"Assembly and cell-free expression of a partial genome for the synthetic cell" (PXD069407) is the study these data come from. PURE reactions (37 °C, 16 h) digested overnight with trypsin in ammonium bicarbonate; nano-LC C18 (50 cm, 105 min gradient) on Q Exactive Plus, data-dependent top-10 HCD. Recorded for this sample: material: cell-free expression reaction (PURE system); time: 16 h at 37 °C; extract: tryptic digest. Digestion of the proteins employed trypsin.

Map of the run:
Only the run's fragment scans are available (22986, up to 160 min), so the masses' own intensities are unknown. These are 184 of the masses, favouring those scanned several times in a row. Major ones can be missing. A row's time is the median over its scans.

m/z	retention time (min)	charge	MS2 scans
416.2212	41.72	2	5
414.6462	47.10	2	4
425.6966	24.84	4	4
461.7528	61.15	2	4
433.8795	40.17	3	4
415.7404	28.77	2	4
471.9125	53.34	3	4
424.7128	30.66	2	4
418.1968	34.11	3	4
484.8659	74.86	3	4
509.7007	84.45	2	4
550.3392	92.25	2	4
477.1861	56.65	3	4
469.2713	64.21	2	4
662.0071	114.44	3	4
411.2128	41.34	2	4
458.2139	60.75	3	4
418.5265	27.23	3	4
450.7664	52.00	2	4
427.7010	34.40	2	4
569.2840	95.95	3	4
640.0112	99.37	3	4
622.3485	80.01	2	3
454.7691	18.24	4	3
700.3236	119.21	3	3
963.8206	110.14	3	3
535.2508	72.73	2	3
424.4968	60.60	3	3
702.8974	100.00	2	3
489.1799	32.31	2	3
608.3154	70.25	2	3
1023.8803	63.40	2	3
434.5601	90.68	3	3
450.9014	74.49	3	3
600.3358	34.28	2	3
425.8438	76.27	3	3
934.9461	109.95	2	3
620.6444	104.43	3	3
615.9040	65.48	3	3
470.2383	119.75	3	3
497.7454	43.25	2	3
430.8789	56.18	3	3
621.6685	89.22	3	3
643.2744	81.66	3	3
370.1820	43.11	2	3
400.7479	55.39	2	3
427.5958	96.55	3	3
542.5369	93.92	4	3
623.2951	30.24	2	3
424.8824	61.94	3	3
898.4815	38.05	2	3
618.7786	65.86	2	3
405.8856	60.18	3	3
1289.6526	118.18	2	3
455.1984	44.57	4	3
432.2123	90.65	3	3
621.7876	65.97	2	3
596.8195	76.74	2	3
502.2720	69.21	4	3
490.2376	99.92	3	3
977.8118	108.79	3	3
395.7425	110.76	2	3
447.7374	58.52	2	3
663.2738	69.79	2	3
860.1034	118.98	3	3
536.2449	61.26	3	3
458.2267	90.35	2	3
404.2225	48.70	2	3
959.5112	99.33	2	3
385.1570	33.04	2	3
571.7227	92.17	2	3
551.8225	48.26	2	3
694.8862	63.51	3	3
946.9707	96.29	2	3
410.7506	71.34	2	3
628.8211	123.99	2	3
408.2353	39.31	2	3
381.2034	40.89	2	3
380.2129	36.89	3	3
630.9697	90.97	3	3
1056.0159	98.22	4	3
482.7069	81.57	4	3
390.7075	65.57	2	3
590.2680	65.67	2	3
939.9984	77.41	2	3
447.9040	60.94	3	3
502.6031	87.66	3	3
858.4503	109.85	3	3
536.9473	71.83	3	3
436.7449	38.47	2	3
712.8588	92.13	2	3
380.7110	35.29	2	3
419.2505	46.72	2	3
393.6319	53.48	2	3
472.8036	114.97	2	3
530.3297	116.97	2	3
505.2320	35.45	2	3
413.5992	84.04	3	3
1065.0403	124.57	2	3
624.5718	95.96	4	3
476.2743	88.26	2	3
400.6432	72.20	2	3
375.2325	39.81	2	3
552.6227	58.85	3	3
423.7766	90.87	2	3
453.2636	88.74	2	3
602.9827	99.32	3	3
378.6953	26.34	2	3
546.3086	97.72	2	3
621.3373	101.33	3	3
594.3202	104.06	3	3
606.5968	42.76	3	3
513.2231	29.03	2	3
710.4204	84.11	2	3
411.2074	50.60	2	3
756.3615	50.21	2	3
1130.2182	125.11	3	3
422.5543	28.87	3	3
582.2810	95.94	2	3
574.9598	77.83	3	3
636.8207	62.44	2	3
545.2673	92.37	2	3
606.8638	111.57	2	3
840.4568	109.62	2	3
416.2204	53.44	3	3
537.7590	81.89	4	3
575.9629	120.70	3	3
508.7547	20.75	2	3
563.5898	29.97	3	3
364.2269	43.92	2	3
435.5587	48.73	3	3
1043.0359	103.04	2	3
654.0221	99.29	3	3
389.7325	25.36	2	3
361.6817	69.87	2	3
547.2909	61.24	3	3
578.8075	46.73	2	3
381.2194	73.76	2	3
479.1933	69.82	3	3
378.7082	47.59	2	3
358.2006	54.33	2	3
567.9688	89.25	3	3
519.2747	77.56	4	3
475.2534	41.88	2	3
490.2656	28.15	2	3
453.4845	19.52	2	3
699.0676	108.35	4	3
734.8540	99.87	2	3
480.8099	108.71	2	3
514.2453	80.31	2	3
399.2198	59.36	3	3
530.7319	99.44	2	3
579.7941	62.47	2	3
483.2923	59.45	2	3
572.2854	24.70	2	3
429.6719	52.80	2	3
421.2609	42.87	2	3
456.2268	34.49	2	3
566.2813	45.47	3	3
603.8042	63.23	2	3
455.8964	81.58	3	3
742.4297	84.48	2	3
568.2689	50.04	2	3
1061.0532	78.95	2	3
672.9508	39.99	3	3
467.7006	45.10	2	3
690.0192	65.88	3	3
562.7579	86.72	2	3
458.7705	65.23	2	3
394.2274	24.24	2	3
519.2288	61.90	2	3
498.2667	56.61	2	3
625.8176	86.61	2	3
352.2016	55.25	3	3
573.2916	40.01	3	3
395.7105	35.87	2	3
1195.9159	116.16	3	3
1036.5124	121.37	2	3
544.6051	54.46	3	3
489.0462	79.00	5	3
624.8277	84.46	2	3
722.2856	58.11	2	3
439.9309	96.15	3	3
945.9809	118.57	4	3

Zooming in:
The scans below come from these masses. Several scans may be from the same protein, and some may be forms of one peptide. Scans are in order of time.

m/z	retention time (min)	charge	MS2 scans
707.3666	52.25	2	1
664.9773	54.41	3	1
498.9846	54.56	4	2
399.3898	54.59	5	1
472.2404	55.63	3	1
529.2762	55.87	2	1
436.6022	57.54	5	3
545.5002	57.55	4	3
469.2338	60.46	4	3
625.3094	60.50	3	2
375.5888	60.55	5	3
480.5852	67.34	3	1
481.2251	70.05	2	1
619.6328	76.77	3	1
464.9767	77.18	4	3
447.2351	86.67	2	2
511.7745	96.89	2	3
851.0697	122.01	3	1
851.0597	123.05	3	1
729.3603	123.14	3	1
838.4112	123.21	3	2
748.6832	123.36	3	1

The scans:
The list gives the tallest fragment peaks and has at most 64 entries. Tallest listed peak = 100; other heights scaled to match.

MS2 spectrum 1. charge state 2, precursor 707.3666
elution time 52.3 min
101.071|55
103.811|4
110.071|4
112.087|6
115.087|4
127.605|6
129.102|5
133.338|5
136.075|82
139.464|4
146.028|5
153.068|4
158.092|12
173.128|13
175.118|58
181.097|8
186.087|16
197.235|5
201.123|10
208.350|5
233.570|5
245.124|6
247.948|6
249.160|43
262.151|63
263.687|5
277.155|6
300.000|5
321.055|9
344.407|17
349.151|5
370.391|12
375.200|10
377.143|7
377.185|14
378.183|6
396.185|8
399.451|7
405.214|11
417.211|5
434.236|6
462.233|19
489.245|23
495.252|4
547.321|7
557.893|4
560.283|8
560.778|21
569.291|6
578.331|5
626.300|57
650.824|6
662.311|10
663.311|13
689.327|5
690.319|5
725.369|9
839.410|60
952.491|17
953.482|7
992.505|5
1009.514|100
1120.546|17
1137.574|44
Marked peaks: 175.118: y1 +R, 375.200: y3 +AE, 489.245: y4 +N, 626.300: y5 +H, 725.369: y6 +V, 839.410: y7 +N, 952.491: y8 +I, 1009.514: y9 +G, 1137.574: y10 +Q, 569.291: y10^2, 650.824: y11^2 +Y, 277.155: b2 +LY, 405.214: b3 +Q, 462.233: b4 +G, 158.092: y1-17, 1120.546: y10-17, 560.283: y10-18^2, 560.778: y10-17^2, 249.160: a2, 434.236: a4, 186.087: QG internal, 349.151: YQG internal, 101.071: immonium Q, 110.071: immonium H, 112.087: immonium R-17, 136.075: immonium Y
Proposed peptide: LYQGINVHNAER (99%)

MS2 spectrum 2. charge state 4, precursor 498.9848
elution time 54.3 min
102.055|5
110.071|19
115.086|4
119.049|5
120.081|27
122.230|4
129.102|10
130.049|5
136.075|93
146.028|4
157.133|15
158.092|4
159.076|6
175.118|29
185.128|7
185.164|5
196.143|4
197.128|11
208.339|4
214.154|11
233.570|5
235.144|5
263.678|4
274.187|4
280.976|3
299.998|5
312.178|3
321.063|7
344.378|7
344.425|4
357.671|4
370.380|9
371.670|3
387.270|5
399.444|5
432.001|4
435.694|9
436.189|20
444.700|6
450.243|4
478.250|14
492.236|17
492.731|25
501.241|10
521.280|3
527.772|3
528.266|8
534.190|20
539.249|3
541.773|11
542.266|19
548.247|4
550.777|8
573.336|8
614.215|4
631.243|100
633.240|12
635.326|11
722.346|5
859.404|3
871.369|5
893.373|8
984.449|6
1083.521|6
Marked peaks: 175.118: y1 +R, 312.178: y2 +H, 534.190: y3 +C[Cysteinyl], 631.243: y4 +P, 893.373: y6 +YV, 450.243: b4, 444.700: b8^2, 501.241: b9^2 +L, 550.777: b10^2 +V, 158.092: y1-17, 614.215: y4-17, 548.247: b5-17, 371.670: b7-17^2, 871.369: b8-17, 435.694: b8-18^2, 436.189: b8-17^2, 984.449: b9-17, 492.236: b9-18^2, 492.731: b9-17^2, 1083.521: b10-17, 541.773: b10-18^2, 542.266: b10-17^2, 214.154: a2, 157.133: LA-28 internal, 185.128: LA internal, 197.128: VP internal, 102.055: immonium E, 110.071: immonium H, 136.075: immonium Y
Proposed peptide: QLAHDGHELVYVPC[Cysteinyl]HR (90%)

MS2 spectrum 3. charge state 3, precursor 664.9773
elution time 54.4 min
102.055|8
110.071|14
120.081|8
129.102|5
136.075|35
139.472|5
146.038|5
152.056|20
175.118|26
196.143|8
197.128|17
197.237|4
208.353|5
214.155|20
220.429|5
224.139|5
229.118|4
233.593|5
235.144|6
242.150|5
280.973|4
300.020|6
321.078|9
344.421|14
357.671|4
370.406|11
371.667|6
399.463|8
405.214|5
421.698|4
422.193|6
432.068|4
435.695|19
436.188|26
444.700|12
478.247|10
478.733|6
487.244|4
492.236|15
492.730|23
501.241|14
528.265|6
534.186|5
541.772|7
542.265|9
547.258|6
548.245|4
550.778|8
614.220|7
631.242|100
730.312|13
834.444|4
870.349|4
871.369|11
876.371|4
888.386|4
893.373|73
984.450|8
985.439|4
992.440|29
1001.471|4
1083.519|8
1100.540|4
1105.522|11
The same neutral mass as scan 2, in a different charge state and at about the same time. Recurring here: scan 2's b8^2, b9^2, b10^2, y1, y3, y4 and y6.
Marked peaks: 175.118: y1 +R, 534.186: y3 +C[Cysteinyl]H, 631.242: y4 +P, 730.312: y5 +V, 893.373: y6 +Y, 992.440: y7 +V, 1105.522: y8 +L, 242.150: b2 +QL, 888.386: b8, 444.700: b8^2, 1001.471: b9 +L, 501.241: b9^2, 1100.540: b10 +V, 550.778: b10^2, 614.220: y4-17, 224.139: b2-18, 547.258: b5-18, 548.245: b5-17, 371.667: b7-17^2, 871.369: b8-17, 435.695: b8-18^2, 436.188: b8-17^2, 984.450: b9-17, 492.236: b9-18^2, 492.730: b9-17^2, 1083.519: b10-17, 541.772: b10-18^2, 542.265: b10-17^2, 214.155: a2, 197.128: VP internal, 102.055: immonium E, 110.071: immonium H, 136.075: immonium Y
Proposed peptide: QLAHDGHELVYVPC[Cysteinyl]HR (85%)

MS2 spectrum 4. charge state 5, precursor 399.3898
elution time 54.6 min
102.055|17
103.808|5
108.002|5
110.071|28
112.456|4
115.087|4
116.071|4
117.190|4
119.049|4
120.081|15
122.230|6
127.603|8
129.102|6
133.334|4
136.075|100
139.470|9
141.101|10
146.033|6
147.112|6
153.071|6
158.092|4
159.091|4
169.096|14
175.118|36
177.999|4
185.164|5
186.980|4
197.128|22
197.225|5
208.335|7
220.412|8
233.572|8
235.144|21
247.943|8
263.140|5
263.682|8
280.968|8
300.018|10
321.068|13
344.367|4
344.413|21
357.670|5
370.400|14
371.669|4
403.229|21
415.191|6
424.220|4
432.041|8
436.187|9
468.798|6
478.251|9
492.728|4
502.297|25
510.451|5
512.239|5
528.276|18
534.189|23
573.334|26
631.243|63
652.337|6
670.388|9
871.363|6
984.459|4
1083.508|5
Marked peaks: 175.118: y1 +R, 534.189: y3 +C[Cysteinyl]H, 631.243: y4 +P, 158.092: y1-17, 371.669: b7-17^2, 871.363: b8-17, 436.187: b8-17^2, 984.459: b9-17, 492.728: b9-17^2, 1083.508: b10-17, 102.055: immonium E, 110.071: immonium H, 136.075: immonium Y
Proposed peptide: QLAHDGHELVYVPC[Cysteinyl]HR (40%)

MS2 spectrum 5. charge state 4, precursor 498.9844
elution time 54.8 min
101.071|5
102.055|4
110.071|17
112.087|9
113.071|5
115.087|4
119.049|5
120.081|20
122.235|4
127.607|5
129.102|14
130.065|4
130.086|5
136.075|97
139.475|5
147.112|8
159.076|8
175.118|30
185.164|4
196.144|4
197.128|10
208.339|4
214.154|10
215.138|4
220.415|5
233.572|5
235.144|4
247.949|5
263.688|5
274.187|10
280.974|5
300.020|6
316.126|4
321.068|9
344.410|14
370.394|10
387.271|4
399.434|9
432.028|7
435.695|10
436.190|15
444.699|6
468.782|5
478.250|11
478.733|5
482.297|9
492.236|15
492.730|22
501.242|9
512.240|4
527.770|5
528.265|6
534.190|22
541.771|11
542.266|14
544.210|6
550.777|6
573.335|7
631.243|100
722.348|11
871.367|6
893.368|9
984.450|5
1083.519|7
Marked peaks: 175.118: y1 +R, 534.190: y3 +C[Cysteinyl]H, 631.243: y4 +P, 316.126: y4^2, 893.368: y6 +YV, 444.699: b8^2, 501.242: b9^2 +L, 550.777: b10^2 +V, 871.367: b8-17, 435.695: b8-18^2, 436.190: b8-17^2, 984.450: b9-17, 492.236: b9-18^2, 492.730: b9-17^2, 1083.519: b10-17, 541.771: b10-18^2, 542.266: b10-17^2, 101.071: a1, 214.154: a2, 197.128: VP internal, 102.055: immonium E, 110.071: immonium H, 112.087: immonium R-17, 136.075: immonium Y
Proposed peptide: QLAHDGHELVYVPC[Cysteinyl]HR (40%)

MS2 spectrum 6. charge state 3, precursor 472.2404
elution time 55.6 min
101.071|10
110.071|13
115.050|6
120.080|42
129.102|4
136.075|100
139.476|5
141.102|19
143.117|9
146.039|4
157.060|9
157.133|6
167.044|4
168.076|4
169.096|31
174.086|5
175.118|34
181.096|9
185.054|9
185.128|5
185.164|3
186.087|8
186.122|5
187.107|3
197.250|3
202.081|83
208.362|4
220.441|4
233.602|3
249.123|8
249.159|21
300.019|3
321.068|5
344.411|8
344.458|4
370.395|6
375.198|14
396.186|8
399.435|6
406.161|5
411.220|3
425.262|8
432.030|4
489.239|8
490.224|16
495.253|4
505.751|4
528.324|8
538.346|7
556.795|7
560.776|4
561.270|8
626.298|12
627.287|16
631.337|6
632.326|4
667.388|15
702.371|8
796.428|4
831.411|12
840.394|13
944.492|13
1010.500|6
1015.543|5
Compared with scan 1, this peptide measures about 0.98 Da heavier. The peaks in common include that scan's y1 and y3. Shifted by that mass: that scan's y4 to 490.224, y5 to 627.287, y7 to 840.394, y9 to 1010.500.
Marked peaks: 175.118: y1 +R, 375.198: y3 +AE, 490.224: y4 +N[Deamidated], 627.287: y5 +H, 840.394: y7 +NV, 1010.500: y9 +GI, 505.751: y9^2, 560.776: y10-18^2, 561.270: y10-17^2, 249.159: a2, 101.071: immonium Q, 110.071: immonium H, 136.075: immonium Y
Proposed peptide: LYQGINVHN[Deamidated]AER (55%) / LYQGIN[Deamidated]VHNAER (40%)

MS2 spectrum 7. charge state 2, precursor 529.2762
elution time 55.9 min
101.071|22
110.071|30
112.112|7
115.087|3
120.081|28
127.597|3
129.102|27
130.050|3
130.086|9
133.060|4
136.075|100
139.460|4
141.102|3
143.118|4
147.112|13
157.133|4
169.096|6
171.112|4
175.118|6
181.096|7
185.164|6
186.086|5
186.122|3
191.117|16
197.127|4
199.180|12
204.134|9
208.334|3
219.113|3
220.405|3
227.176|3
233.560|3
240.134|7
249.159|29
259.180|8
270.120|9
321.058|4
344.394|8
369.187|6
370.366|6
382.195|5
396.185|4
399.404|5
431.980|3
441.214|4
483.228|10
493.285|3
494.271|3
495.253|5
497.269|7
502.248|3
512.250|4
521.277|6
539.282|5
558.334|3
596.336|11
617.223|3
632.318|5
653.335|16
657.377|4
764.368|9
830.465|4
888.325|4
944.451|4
Compared with scan 1, the neutral mass is about 356.18 Da lighter. Moved by the same mass: that scan's y4 to 133.060 (y1 here), y5 to 270.120 (y2 here), y6 to 369.187 (y3 here), y7 to 483.228 (y4 here), y9 to 653.335 (y6 here).
Marked peaks: 133.060: y1 +N, 270.120: y2 +H, 369.187: y3 +V, 483.228: y4 +N, 653.335: y6 +GI, 944.451: y8 +YQ, 764.368: y7-17, 249.159: a2, 101.071: immonium Q, 110.071: immonium H, 136.075: immonium Y
Proposed peptide: LYQGINVHN (85%)

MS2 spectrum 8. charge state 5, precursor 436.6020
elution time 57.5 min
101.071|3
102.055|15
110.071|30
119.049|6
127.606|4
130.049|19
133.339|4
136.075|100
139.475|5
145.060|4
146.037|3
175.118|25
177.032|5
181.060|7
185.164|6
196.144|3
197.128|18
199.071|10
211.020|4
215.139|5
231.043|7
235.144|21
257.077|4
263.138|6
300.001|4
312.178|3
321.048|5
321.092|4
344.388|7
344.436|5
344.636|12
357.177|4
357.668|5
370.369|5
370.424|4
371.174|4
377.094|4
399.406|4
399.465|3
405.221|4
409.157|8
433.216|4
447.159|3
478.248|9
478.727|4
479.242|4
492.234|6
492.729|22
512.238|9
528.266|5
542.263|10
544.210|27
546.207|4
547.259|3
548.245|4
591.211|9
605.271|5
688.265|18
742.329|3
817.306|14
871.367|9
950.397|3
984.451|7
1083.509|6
Marked peaks: 175.118: y1 +R, 312.178: y2 +H, 817.306: y4 +PC[Glutathione], 409.157: y4^2, 433.216: b4-17, 547.259: b5-18, 548.245: b5-17, 605.271: b6-17, 742.329: b7-17, 371.174: b7-18^2, 871.367: b8-17, 984.451: b9-17, 492.234: b9-18^2, 492.729: b9-17^2, 1083.509: b10-17, 542.263: b10-17^2, 101.071: a1, 197.128: VP internal, 235.144: VY-28 internal, 263.138: VY internal, 102.055: immonium E, 110.071: immonium H, 136.075: immonium Y
Proposed peptide: QLAHDGHELVYVPC[Glutathione]HR (40%)

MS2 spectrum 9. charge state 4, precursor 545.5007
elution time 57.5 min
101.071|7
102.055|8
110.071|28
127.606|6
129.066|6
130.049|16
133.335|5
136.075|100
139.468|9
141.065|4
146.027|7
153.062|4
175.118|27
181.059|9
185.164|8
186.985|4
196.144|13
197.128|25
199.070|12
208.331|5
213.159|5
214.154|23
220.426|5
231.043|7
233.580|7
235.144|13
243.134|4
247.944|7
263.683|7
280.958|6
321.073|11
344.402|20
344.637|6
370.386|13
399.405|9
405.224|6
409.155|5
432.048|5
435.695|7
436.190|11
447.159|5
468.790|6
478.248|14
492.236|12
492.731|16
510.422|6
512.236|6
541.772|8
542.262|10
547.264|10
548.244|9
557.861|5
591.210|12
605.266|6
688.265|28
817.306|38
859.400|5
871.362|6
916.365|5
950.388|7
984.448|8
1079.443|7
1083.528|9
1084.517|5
Marked peaks: 175.118: y1 +R, 817.306: y4 +PC[Glutathione]H, 409.155: y4^2, 916.365: y5 +V, 1079.443: y6 +Y, 547.264: b5-18, 548.244: b5-17, 605.266: b6-17, 871.362: b8-17, 435.695: b8-18^2, 436.190: b8-17^2, 984.448: b9-17, 492.236: b9-18^2, 492.731: b9-17^2, 1083.528: b10-17, 541.772: b10-18^2, 542.262: b10-17^2, 101.071: a1, 214.154: a2, 185.164: LV-28 internal, 197.128: VP internal, 213.159: LV internal, 243.134: EL internal, 102.055: immonium E, 110.071: immonium H, 136.075: immonium Y
Proposed peptide: QLAHDGHELVYVPC[Glutathione]HR (40%)

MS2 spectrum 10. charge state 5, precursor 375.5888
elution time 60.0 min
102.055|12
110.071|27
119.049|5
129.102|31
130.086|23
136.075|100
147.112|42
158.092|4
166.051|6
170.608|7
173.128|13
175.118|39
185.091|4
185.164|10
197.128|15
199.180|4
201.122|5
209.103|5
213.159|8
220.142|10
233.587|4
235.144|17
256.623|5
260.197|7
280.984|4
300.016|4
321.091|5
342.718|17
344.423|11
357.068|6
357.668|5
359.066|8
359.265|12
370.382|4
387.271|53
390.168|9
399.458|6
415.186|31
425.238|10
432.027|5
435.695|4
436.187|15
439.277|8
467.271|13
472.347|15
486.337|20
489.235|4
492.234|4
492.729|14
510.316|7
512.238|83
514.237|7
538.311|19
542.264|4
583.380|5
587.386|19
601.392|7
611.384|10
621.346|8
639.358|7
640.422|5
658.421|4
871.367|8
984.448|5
Relative to scan 3, the neutral mass is about 119.00 Da lighter. The peaks in common include scan 3's y1. Shifted by that mass: that scan's y3 to 415.186, y4 to 512.238.
Marked peaks: 175.118: y1 +R, 415.186: y3 +CH, 512.238: y4 +P, 256.623: y4^2, 158.092: y1-17, 871.367: b8-17, 435.695: b8-18^2, 436.187: b8-17^2, 984.448: b9-17, 492.234: b9-18^2, 492.729: b9-17^2, 542.264: b10-17^2, 102.055: immonium E, 110.071: immonium H, 136.075: immonium Y
Proposed peptide: QLAHDGHELVYVPCHR (60%)
Probably co-isolated: GRGPVATVLVR, charge 3, m/z 375.57; its peaks: 387.271: y3, 467.271: b5, 486.337: y4, 538.311: b6, 587.386: y5, 639.358: b7, 658.421: y6

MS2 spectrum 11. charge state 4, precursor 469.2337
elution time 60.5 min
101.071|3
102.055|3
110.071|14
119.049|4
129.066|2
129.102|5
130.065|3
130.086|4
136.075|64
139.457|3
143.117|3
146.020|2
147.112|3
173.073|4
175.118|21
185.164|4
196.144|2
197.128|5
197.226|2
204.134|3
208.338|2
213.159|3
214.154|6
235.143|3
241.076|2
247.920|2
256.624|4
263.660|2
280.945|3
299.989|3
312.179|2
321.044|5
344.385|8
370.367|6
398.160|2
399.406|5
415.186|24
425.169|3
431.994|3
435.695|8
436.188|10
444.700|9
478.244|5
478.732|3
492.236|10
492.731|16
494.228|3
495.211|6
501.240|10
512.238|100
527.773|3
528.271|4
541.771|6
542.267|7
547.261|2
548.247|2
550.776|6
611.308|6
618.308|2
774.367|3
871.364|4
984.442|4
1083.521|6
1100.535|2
Against scan 3, this peptide measures about 119.00 Da lighter. Shared peaks include that scan's b8^2, b9^2, b10, b10^2 and y1. Shifted by that mass: that scan's y3 to 415.186, y4 to 512.238, y5 to 611.308, y6 to 774.367.
Marked peaks: 175.118: y1 +R, 312.179: y2 +H, 415.186: y3 +C, 512.238: y4 +P, 256.624: y4^2, 611.308: y5 +V, 774.367: y6 +Y, 444.700: b8^2, 501.240: b9^2 +L, 1100.535: b10 +V, 550.776: b10^2, 398.160: y3-17, 494.228: y4-18, 495.211: y4-17, 618.308: y10-17^2, 547.261: b5-18, 548.247: b5-17, 871.364: b8-17, 435.695: b8-18^2, 436.188: b8-17^2, 984.442: b9-17, 492.236: b9-18^2, 492.731: b9-17^2, 1083.521: b10-17, 541.771: b10-18^2, 542.267: b10-17^2, 101.071: a1, 214.154: a2, 185.164: LV-28 internal, 197.128: VP internal, 213.159: LV internal, 241.076: CH internal, 102.055: immonium E, 110.071: immonium H, 136.075: immonium Y
Proposed peptide: QLAHDGHELVYVPCHR (99%)

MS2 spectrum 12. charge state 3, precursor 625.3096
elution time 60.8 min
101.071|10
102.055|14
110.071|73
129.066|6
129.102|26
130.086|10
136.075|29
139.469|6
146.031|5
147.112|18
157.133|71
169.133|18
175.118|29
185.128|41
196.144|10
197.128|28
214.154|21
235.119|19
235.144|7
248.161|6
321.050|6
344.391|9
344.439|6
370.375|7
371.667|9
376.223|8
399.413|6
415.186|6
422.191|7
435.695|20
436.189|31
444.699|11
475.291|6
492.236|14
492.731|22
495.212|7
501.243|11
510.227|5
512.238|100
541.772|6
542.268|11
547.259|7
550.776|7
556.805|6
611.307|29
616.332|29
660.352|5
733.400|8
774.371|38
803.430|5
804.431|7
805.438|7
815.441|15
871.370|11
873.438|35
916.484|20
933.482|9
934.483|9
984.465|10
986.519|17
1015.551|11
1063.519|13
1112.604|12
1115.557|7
The same neutral mass as scan 11, at another charge and at about the same time. Recurring here: scan 11's b8^2, b9^2, b10^2, y1, y3, y4, y5 and y6.
Marked peaks: 175.118: y1 +R, 415.186: y3 +CH, 512.238: y4 +P, 611.307: y5 +V, 774.371: y6 +Y, 873.438: y7 +V, 986.519: y8 +L, 1115.557: y9 +E, 444.699: b8^2, 501.243: b9^2 +L, 550.776: b10^2 +V, 495.212: y4-17, 547.259: b5-18, 371.667: b7-17^2, 871.370: b8-17, 435.695: b8-18^2, 436.189: b8-17^2, 492.236: b9-18^2, 492.731: b9-17^2, 541.772: b10-18^2, 542.268: b10-17^2, 101.071: a1, 214.154: a2, 157.133: LA-28 internal, 169.133: VP-28 internal, 185.128: LA internal, 197.128: VP internal, 376.223: LVY internal, 475.291: LVYV internal, 102.055: immonium E, 110.071: immonium H, 136.075: immonium Y
Proposed peptide: QLAHDGHELVYVPCHR (99%)

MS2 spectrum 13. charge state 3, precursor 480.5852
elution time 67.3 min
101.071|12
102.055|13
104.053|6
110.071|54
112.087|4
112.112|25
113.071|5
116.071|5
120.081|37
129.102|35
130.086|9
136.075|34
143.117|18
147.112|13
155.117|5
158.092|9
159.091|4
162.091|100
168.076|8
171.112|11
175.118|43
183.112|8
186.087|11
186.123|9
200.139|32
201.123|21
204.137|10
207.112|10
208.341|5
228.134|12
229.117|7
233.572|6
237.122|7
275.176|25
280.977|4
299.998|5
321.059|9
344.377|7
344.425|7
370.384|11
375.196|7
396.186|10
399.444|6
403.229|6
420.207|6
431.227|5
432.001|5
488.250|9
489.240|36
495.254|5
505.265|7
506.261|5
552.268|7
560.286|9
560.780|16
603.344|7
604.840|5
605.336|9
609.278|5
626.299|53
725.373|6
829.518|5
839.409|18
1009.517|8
Compared with scan 1, the neutral mass is about 26.02 Da heavier. Shared peaks include scan 1's y1, y3, y4, y5, y6, y7 and y9. Moved by the same mass: scan 1's b3 to 431.227, b4 to 488.250.
Marked peaks: 175.118: y1 +R, 375.196: y3 +AE, 489.240: y4 +N, 626.299: y5 +H, 725.373: y6 +V, 839.409: y7 +N, 420.207: y7^2, 1009.517: y9 +GI, 505.265: y9^2, 431.227: b3 +[Delta:H(2)C(2)]-LYQ, 488.250: b4 +G, 158.092: y1-17, 609.278: y5-17, 560.780: y10-17^2, 560.286: b10-17^2, 112.112: a1, 275.176: a2, 403.229: a3, 143.117: GI-28 internal, 171.112: GI internal, 186.087: QG internal, 200.139: IN-28 internal, 228.134: IN internal, 101.071: immonium Q, 102.055: immonium E, 110.071: immonium H, 112.087: immonium R-17, 136.075: immonium Y
Proposed peptide: [Delta:H(2)C(2)]-LYQGINVHNAER (85%)

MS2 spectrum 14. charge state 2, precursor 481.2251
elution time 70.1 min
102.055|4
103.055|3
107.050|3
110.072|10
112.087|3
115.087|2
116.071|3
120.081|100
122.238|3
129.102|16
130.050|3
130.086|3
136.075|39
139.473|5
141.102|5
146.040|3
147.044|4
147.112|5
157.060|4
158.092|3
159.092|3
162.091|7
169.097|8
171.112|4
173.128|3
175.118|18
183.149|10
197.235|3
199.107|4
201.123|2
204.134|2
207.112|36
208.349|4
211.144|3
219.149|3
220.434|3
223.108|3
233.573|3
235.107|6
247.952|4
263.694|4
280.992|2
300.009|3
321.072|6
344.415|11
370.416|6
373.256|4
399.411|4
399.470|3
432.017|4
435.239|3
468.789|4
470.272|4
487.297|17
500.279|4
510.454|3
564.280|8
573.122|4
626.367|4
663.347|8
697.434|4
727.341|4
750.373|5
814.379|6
Marked peaks: 175.118: y1 +R, 435.239: y3 +M[Oxidation]I, 564.280: y4 +E, 727.341: y5 +Y, 814.379: y6 +S, 235.107: b2 +FS, 158.092: y1-17, 500.279: y4-64, 663.347: y5-64, 750.373: y6-64, 207.112: a2, 102.055: immonium E, 112.087: immonium R-17, 120.081: immonium F, 136.075: immonium Y
Proposed peptide: FSYEM[Oxidation]IR (75%)

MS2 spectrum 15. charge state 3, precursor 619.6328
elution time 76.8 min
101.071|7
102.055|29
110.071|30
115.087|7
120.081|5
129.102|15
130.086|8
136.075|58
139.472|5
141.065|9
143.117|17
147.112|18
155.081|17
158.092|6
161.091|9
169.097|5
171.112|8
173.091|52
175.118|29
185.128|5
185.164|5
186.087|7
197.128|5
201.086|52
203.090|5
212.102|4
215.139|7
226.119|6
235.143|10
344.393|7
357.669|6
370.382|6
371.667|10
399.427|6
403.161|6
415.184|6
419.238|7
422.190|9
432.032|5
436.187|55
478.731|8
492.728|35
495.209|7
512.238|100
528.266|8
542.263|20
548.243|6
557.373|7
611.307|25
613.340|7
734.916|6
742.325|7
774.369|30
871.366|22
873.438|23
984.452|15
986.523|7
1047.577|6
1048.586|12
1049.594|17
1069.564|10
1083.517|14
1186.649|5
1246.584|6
Against scan 11, this peptide measures about 17.03 Da lighter. The peaks in common include that scan's y1, y3, y4, y5 and y6. Moved by the same mass, divided by the ion's charge: scan 11's b8^2 to 436.187, b9^2 to 492.728, b10 to 1083.517, b10^2 to 542.263.
Marked peaks: 175.118: y1 +R, 415.184: y3 +CH, 512.238: y4 +P, 611.307: y5 +V, 774.369: y6 +Y, 873.438: y7 +V, 986.523: y8 +L, 548.243: b5, 742.325: b7 +GH, 371.667: b7^2, 871.366: b8 +E, 436.187: b8^2, 984.452: b9 +L, 492.728: b9^2, 1083.517: b10 +V, 542.263: b10^2, 1246.584: b11 +Y, 158.092: y1-17, 495.209: y4-17, 197.128: a2, 185.128: LA internal, 101.071: immonium Q, 102.055: immonium E, 110.071: immonium H, 136.075: immonium Y
Proposed peptide: [Gln->pyro-Glu]-QLAHDGHELVYVPCHR (99%)

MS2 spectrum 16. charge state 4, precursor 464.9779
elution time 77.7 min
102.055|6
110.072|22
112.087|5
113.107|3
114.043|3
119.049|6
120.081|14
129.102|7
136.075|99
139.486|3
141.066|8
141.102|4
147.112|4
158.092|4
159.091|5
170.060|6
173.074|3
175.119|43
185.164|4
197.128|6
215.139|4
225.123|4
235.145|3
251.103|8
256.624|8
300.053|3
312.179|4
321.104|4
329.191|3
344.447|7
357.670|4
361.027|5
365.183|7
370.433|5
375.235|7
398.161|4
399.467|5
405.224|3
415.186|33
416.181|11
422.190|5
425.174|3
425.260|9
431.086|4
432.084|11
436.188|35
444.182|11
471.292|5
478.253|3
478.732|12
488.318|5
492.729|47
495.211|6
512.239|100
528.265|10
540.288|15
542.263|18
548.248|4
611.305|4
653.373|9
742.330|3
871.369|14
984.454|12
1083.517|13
Same neutral mass as scan 15, at another charge. Recurring here: scan 15's b9, b9^2, b10, b10^2, y1, y3, y4 and y5.
Marked peaks: 175.119: y1 +R, 312.179: y2 +H, 415.186: y3 +C, 512.239: y4 +P, 256.624: y4^2, 611.305: y5 +V, 225.123: b2 +[Gln->pyro-Glu]-QL, 548.248: b5 +AHD, 742.330: b7 +GH, 871.369: b8 +E, 436.188: b8^2, 984.454: b9 +L, 492.729: b9^2, 1083.517: b10 +V, 542.263: b10^2, 158.092: y1-17, 398.161: y3-17, 495.211: y4-17, 197.128: a2, 102.055: immonium E, 110.072: immonium H, 112.087: immonium R-17, 136.075: immonium Y
Proposed peptide: [Gln->pyro-Glu]-QLAHDGHELVYVPCHR (99%)

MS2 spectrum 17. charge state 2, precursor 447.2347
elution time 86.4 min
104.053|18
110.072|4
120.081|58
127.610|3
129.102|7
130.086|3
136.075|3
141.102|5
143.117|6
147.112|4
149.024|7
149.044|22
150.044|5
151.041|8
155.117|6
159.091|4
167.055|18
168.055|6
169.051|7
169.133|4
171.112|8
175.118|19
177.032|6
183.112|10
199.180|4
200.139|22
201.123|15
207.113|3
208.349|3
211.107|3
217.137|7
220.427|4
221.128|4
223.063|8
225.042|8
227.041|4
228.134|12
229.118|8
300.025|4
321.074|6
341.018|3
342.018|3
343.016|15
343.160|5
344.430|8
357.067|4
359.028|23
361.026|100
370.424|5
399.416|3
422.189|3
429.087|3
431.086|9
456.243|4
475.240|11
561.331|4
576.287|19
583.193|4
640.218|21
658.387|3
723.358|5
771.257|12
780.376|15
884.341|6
Marked peaks: 175.118: y1 +R, 475.240: y3 +WN, 576.287: y4 +T, 723.358: y5 +F, 780.376: y6 +G, 171.112: b2 +LG, 143.117: a2, 120.081: immonium F, 159.091: immonium W
Proposed peptide: LGFTWNR (85%)

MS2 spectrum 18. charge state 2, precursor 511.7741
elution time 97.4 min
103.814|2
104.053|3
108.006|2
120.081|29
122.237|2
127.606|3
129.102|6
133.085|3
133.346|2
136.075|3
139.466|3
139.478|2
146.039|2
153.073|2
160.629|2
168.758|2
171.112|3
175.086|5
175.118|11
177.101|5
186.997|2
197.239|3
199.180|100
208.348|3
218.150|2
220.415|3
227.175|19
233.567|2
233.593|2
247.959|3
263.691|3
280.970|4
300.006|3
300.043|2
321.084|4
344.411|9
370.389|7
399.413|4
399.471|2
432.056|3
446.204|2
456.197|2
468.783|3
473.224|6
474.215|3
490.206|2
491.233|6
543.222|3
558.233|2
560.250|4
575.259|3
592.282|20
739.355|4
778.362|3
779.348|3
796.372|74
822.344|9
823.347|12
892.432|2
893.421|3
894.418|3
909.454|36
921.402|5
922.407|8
Marked peaks: 175.118: y1 +R, 491.233: y3 +W[Oxidation]N, 592.282: y4 +T, 739.355: y5 +F, 796.372: y6 +G, 909.454: y7 +L, 227.175: b2 +IL, 473.224: y3-18, 575.259: y4-17, 778.362: y6-18, 779.348: y6-17, 892.432: y7-17, 199.180: a2, 171.112: LG internal, 120.081: immonium F
Proposed peptide: ILGFTW[Oxidation]NR (75%)

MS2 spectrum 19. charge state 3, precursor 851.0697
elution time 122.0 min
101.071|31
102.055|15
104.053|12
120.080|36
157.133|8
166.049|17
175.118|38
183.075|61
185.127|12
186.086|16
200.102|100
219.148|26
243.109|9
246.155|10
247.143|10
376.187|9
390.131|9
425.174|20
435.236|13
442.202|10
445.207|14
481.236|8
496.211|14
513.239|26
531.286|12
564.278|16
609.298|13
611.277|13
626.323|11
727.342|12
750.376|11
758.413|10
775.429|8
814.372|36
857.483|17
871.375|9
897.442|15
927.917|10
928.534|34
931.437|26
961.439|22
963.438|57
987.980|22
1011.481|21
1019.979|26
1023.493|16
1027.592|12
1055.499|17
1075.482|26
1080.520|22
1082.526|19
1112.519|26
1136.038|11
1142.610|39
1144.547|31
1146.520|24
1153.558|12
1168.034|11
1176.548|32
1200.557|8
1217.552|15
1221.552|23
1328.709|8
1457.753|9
Marked peaks: 175.118: y1 +R, 435.236: y3 +M[Oxidation]I, 564.278: y4 +E, 727.342: y5 +Y, 814.372: y6 +S, 961.439: y7 +F, 1075.482: y8 +N, 1146.520: y9 +A, 1217.552: y10 +A, 871.375: y14^2, 927.917: y15^2 +L, 963.438: y16^2 +A, 1019.979: y17^2 +I, 1055.499: y18^2 +A, 1112.519: y19^2 +N, 1176.548: y20^2 +Q, 200.102: b2 +AQ, 442.202: b4 +QN, 513.239: b5 +A, 626.323: b6 +I, 1221.552: b11, 750.376: y6-64, 897.442: y7-64, 1011.481: y8-64, 1082.526: y9-64, 1153.558: y10-64, 931.437: y16-64^2, 987.980: y17-64^2, 1023.493: y18-64^2, 1080.520: y19-64^2, 1144.547: y20-64^2, 1168.034: y20-17^2, 183.075: b2-17, 425.174: b4-17, 496.211: b5-17, 609.298: b6-17, 157.133: AI-28 internal, 185.127: AI internal, 186.086: NA internal, 243.109: QN internal, 101.071: immonium Q, 102.055: immonium E, 104.053: immonium M, 120.080: immonium F
Proposed peptide: AQQNAIALMEEIAANFSYEM[Oxidation]IR with a sodium ion in place of a proton (+21.982 Da) (unlocalised) (90%)

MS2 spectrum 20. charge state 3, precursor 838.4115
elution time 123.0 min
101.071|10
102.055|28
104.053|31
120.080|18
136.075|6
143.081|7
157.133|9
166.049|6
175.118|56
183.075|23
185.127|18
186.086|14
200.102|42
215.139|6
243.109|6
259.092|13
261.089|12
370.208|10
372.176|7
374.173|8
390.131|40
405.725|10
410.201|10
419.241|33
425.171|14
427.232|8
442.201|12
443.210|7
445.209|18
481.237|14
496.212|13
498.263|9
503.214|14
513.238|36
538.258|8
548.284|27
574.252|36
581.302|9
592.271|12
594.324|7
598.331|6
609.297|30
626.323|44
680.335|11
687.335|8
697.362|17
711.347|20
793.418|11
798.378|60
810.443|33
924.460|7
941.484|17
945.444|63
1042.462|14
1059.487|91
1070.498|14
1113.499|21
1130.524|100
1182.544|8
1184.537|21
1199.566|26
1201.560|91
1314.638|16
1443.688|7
Relative to scan 19, the neutral mass is about 37.97 Da lighter. The peaks in common include scan 19's b2, b4, b5, b6 and y1.
Marked peaks: 175.118: y1 +R, 419.241: y3 +MI, 548.284: y4 +E, 711.347: y5 +Y, 798.378: y6 +S, 945.444: y7 +F, 1059.487: y8 +N, 1130.524: y9 +A, 1201.560: y10 +A, 1314.638: y11 +I, 1443.688: y12 +E, 200.102: b2 +AQ, 442.201: b4 +QN, 513.238: b5 +A, 626.323: b6 +I, 697.362: b7 +A, 810.443: b8 +L, 941.484: b9 +M, 1199.566: b11 +EE, 1042.462: y8-17, 1113.499: y9-17, 1184.537: y10-17, 183.075: b2-17, 425.171: b4-17, 496.212: b5-17, 609.297: b6-17, 680.335: b7-17, 793.418: b8-17, 924.460: b9-17, 1182.544: b11-17, 598.331: a6, 143.081: AA internal, 157.133: AI-28 internal, 185.127: AI internal, 186.086: NA internal, 243.109: QN internal, 259.092: EE internal, 261.089: ME internal, 370.208: NAIA internal, 372.176: EEI internal, 374.173: LME internal, 390.131: MEE internal, 443.210: EEIA internal, 445.209: ALME internal, 503.214: LMEE internal, 101.071: immonium Q, 102.055: immonium E, 104.053: immonium M, 120.080: immonium F, 136.075: immonium Y
Proposed peptide: AQQNAIALMEEIAANFSYEMIR (99%)

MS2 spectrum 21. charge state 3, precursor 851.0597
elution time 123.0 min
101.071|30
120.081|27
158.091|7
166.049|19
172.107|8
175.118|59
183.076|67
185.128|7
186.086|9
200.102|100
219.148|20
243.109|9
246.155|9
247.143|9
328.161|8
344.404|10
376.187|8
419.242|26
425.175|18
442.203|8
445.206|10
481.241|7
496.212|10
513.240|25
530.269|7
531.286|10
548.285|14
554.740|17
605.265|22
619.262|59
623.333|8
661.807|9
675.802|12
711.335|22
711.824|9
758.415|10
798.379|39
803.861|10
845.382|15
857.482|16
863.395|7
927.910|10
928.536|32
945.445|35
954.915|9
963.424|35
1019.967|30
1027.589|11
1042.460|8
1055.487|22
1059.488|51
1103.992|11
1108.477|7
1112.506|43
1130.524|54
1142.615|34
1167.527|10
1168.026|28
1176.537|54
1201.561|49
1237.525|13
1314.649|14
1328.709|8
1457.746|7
Relative to scan 20, this peptide measures about 37.94 Da heavier. Shared peaks include scan 20's y3, y4, y6, y7, y8, y9, y10 and y11. Moved by the same mass: scan 20's b11 to 1237.525.
Marked peaks: 175.118: y1 +R, 419.242: y3 +MI, 548.285: y4 +E, 798.379: y6 +SY, 945.445: y7 +F, 1059.488: y8 +N, 1130.524: y9 +A, 1201.561: y10 +A, 1314.649: y11 +I, 927.910: y15^2, 963.424: y16^2 +A, 1019.967: y17^2 +I, 1055.487: y18^2 +A, 1112.506: y19^2 +N, 1176.537: y20^2 +Q, 200.102: b2 +AQ, 328.161: b3 +Q, 442.203: b4 +N, 513.240: b5 +A, 1108.477: b10, 1237.525: b11 +E, 158.091: y1-17, 530.269: y4-18, 1042.460: y8-17, 954.915: y16-17^2, 1103.992: y19-17^2, 1167.527: y20-18^2, 1168.026: y20-17^2, 183.076: b2-17, 425.175: b4-17, 496.212: b5-17, 172.107: a2, 845.382: p-17^3, 185.128: AI internal, 186.086: NA internal, 243.109: QN internal, 101.071: immonium Q, 120.081: immonium F
Proposed peptide: AQQNAIALMEEIAANFSYEMIR + a calcium ion in place of two protons (+37.947 Da) (site open) (90%)

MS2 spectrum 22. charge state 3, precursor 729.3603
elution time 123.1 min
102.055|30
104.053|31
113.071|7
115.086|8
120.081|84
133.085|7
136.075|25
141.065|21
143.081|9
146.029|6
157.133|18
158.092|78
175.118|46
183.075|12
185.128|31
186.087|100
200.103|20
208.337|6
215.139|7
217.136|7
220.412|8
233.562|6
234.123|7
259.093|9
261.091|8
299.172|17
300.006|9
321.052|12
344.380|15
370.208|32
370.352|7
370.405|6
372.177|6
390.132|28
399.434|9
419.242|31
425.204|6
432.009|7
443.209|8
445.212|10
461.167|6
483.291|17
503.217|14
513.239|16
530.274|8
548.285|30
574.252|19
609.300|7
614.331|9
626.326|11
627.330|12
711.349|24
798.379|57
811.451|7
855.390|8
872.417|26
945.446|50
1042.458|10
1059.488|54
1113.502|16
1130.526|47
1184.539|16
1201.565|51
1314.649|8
Compared with scan 20, this peptide measures about 327.15 Da lighter. Recurring here: that scan's y4, y5, y6, y7, y8, y9, y10 and y11. Moved by the same mass: that scan's b5 to 186.087 (b2 here), b6 to 299.172 (b3 here), b7 to 370.208 (b4 here), b8 to 483.291 (b5 here), b9 to 614.331 (b6 here).
Marked peaks: 175.118: y1 +R, 419.242: y3 +MI, 548.285: y4 +E, 711.349: y5 +Y, 798.379: y6 +S, 945.446: y7 +F, 1059.488: y8 +N, 1130.526: y9 +A, 1201.565: y10 +A, 1314.649: y11 +I, 186.087: b2 +NA, 299.172: b3 +I, 370.208: b4 +A, 483.291: b5 +L, 614.331: b6 +M, 872.417: b8 +EE, 530.274: y4-18, 1042.458: y8-17, 1113.502: y9-17, 1184.539: y10-17, 855.390: b8-17, 158.092: a2, 115.086: AA-28 internal, 143.081: AA internal, 157.133: AI-28 internal, 185.128: AI internal, 259.093: EE internal, 261.091: ME internal, 372.177: EEI internal, 390.132: MEE internal, 443.209: EEIA internal, 445.212: ALME internal, 503.217: LMEE internal, 102.055: immonium E, 104.053: immonium M, 120.081: immonium F, 136.075: immonium Y
Proposed peptide: NAIALMEEIAANFSYEMIR (99%)

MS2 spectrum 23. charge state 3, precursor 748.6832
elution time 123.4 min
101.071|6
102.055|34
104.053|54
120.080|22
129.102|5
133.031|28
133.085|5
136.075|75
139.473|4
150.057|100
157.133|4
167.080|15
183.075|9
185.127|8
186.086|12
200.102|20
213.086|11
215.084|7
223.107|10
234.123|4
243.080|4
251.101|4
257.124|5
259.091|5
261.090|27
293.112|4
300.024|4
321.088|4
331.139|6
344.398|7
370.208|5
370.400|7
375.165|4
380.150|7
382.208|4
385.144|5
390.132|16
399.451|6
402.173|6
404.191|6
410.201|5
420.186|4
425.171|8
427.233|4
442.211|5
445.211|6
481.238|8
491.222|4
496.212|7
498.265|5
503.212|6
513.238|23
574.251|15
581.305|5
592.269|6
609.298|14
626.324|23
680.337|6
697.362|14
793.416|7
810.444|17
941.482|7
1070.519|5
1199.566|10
Against scan 20, this peptide measures about 269.18 Da lighter. Recurring here: scan 20's b2, b5, b6, b7, b8, b9 and b11. Shifted by that mass: scan 20's y3 to 150.057 (y1 here).
Marked peaks: 150.057: y1 +M, 200.102: b2 +AQ, 513.238: b5 +QNA, 626.324: b6 +I, 697.362: b7 +A, 810.444: b8 +L, 941.482: b9 +M, 1070.519: b10 +E, 1199.566: b11 +E, 261.090: y2-18, 183.075: b2-17, 425.171: b4-17, 496.212: b5-17, 609.298: b6-17, 680.337: b7-17, 793.416: b8-17, 157.133: AI-28 internal, 185.127: AI internal, 186.086: NA internal, 223.107: SY-28 internal, 251.101: SY internal, 257.124: QQ internal, 259.091: EE internal, 293.112: YE internal, 370.208: NAIA internal, 390.132: MEE internal, 404.191: AANF internal, 420.186: ANFS internal, 445.211: ALME internal, 503.212: LMEE internal, 101.071: immonium Q, 102.055: immonium E, 104.053: immonium M, 120.080: immonium F, 136.075: immonium Y
Proposed peptide: AQQNAIALMEEIAANFSYEM (99%)

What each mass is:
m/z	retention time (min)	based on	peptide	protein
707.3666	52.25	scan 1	LYQGINVHNAER	plsB
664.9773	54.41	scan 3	QLAHDGHELVYVPC[Cysteinyl]HR	plsB
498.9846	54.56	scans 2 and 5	QLAHDGHELVYVPC[Cysteinyl]HR	plsB
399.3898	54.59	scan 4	QLAHDGHELVYVPC[Cysteinyl]HR (only a guess)	plsB, if the peptide is right
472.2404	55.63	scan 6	LYQGINVHN[Deamidated]AER (site uncertain)	plsB
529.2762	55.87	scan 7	LYQGINVHN	plsB
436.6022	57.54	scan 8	QLAHDGHELVYVPC[Glutathione]HR (only a guess)	plsB, if the peptide is right
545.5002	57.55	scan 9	QLAHDGHELVYVPC[Glutathione]HR (only a guess)	plsB, if the peptide is right
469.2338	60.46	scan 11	QLAHDGHELVYVPCHR	plsB
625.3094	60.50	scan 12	QLAHDGHELVYVPCHR	plsB
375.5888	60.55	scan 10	QLAHDGHELVYVPCHR (uncertain)	plsB, if the peptide is right
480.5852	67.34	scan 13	[Delta:H(2)C(2)]-LYQGINVHNAER	plsB
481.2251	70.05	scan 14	FSYEM[Oxidation]IR (uncertain)	plsB, if the peptide is right
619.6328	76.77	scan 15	[Gln->pyro-Glu]-QLAHDGHELVYVPCHR	plsB
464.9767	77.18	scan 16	[Gln->pyro-Glu]-QLAHDGHELVYVPCHR	plsB
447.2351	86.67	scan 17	LGFTWNR	plsB
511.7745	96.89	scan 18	ILGFTW[Oxidation]NR (uncertain)	plsB, if the peptide is right
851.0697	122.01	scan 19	AQQNAIALMEEIAANFSYEM[Oxidation]IR, carrying a sodium ion in place of a proton (+21.982 Da) at an undetermined site	plsB
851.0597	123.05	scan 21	AQQNAIALMEEIAANFSYEMIR plus a calcium ion in place of two protons (+37.947 Da), site not determined	plsB
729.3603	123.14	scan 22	NAIALMEEIAANFSYEMIR	plsB
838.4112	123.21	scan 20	AQQNAIALMEEIAANFSYEMIR	plsB
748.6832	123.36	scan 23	AQQNAIALMEEIAANFSYEM	plsB

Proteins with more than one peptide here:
- Scans 1, 2, 3, 6, 7, 11, 12, 13, 15, 16, 17, 19, 20, 21, 22 and 23: 7 peptides of Glycerol-3-phosphate acyltransferase (plsB, P0A7A7, Escherichia coli). These scans cover residues 244-265, 271-289 and 292-307 of its 807 residues. Scans 4, 5, 8, 9, 10, 14 and 18 may belong here too.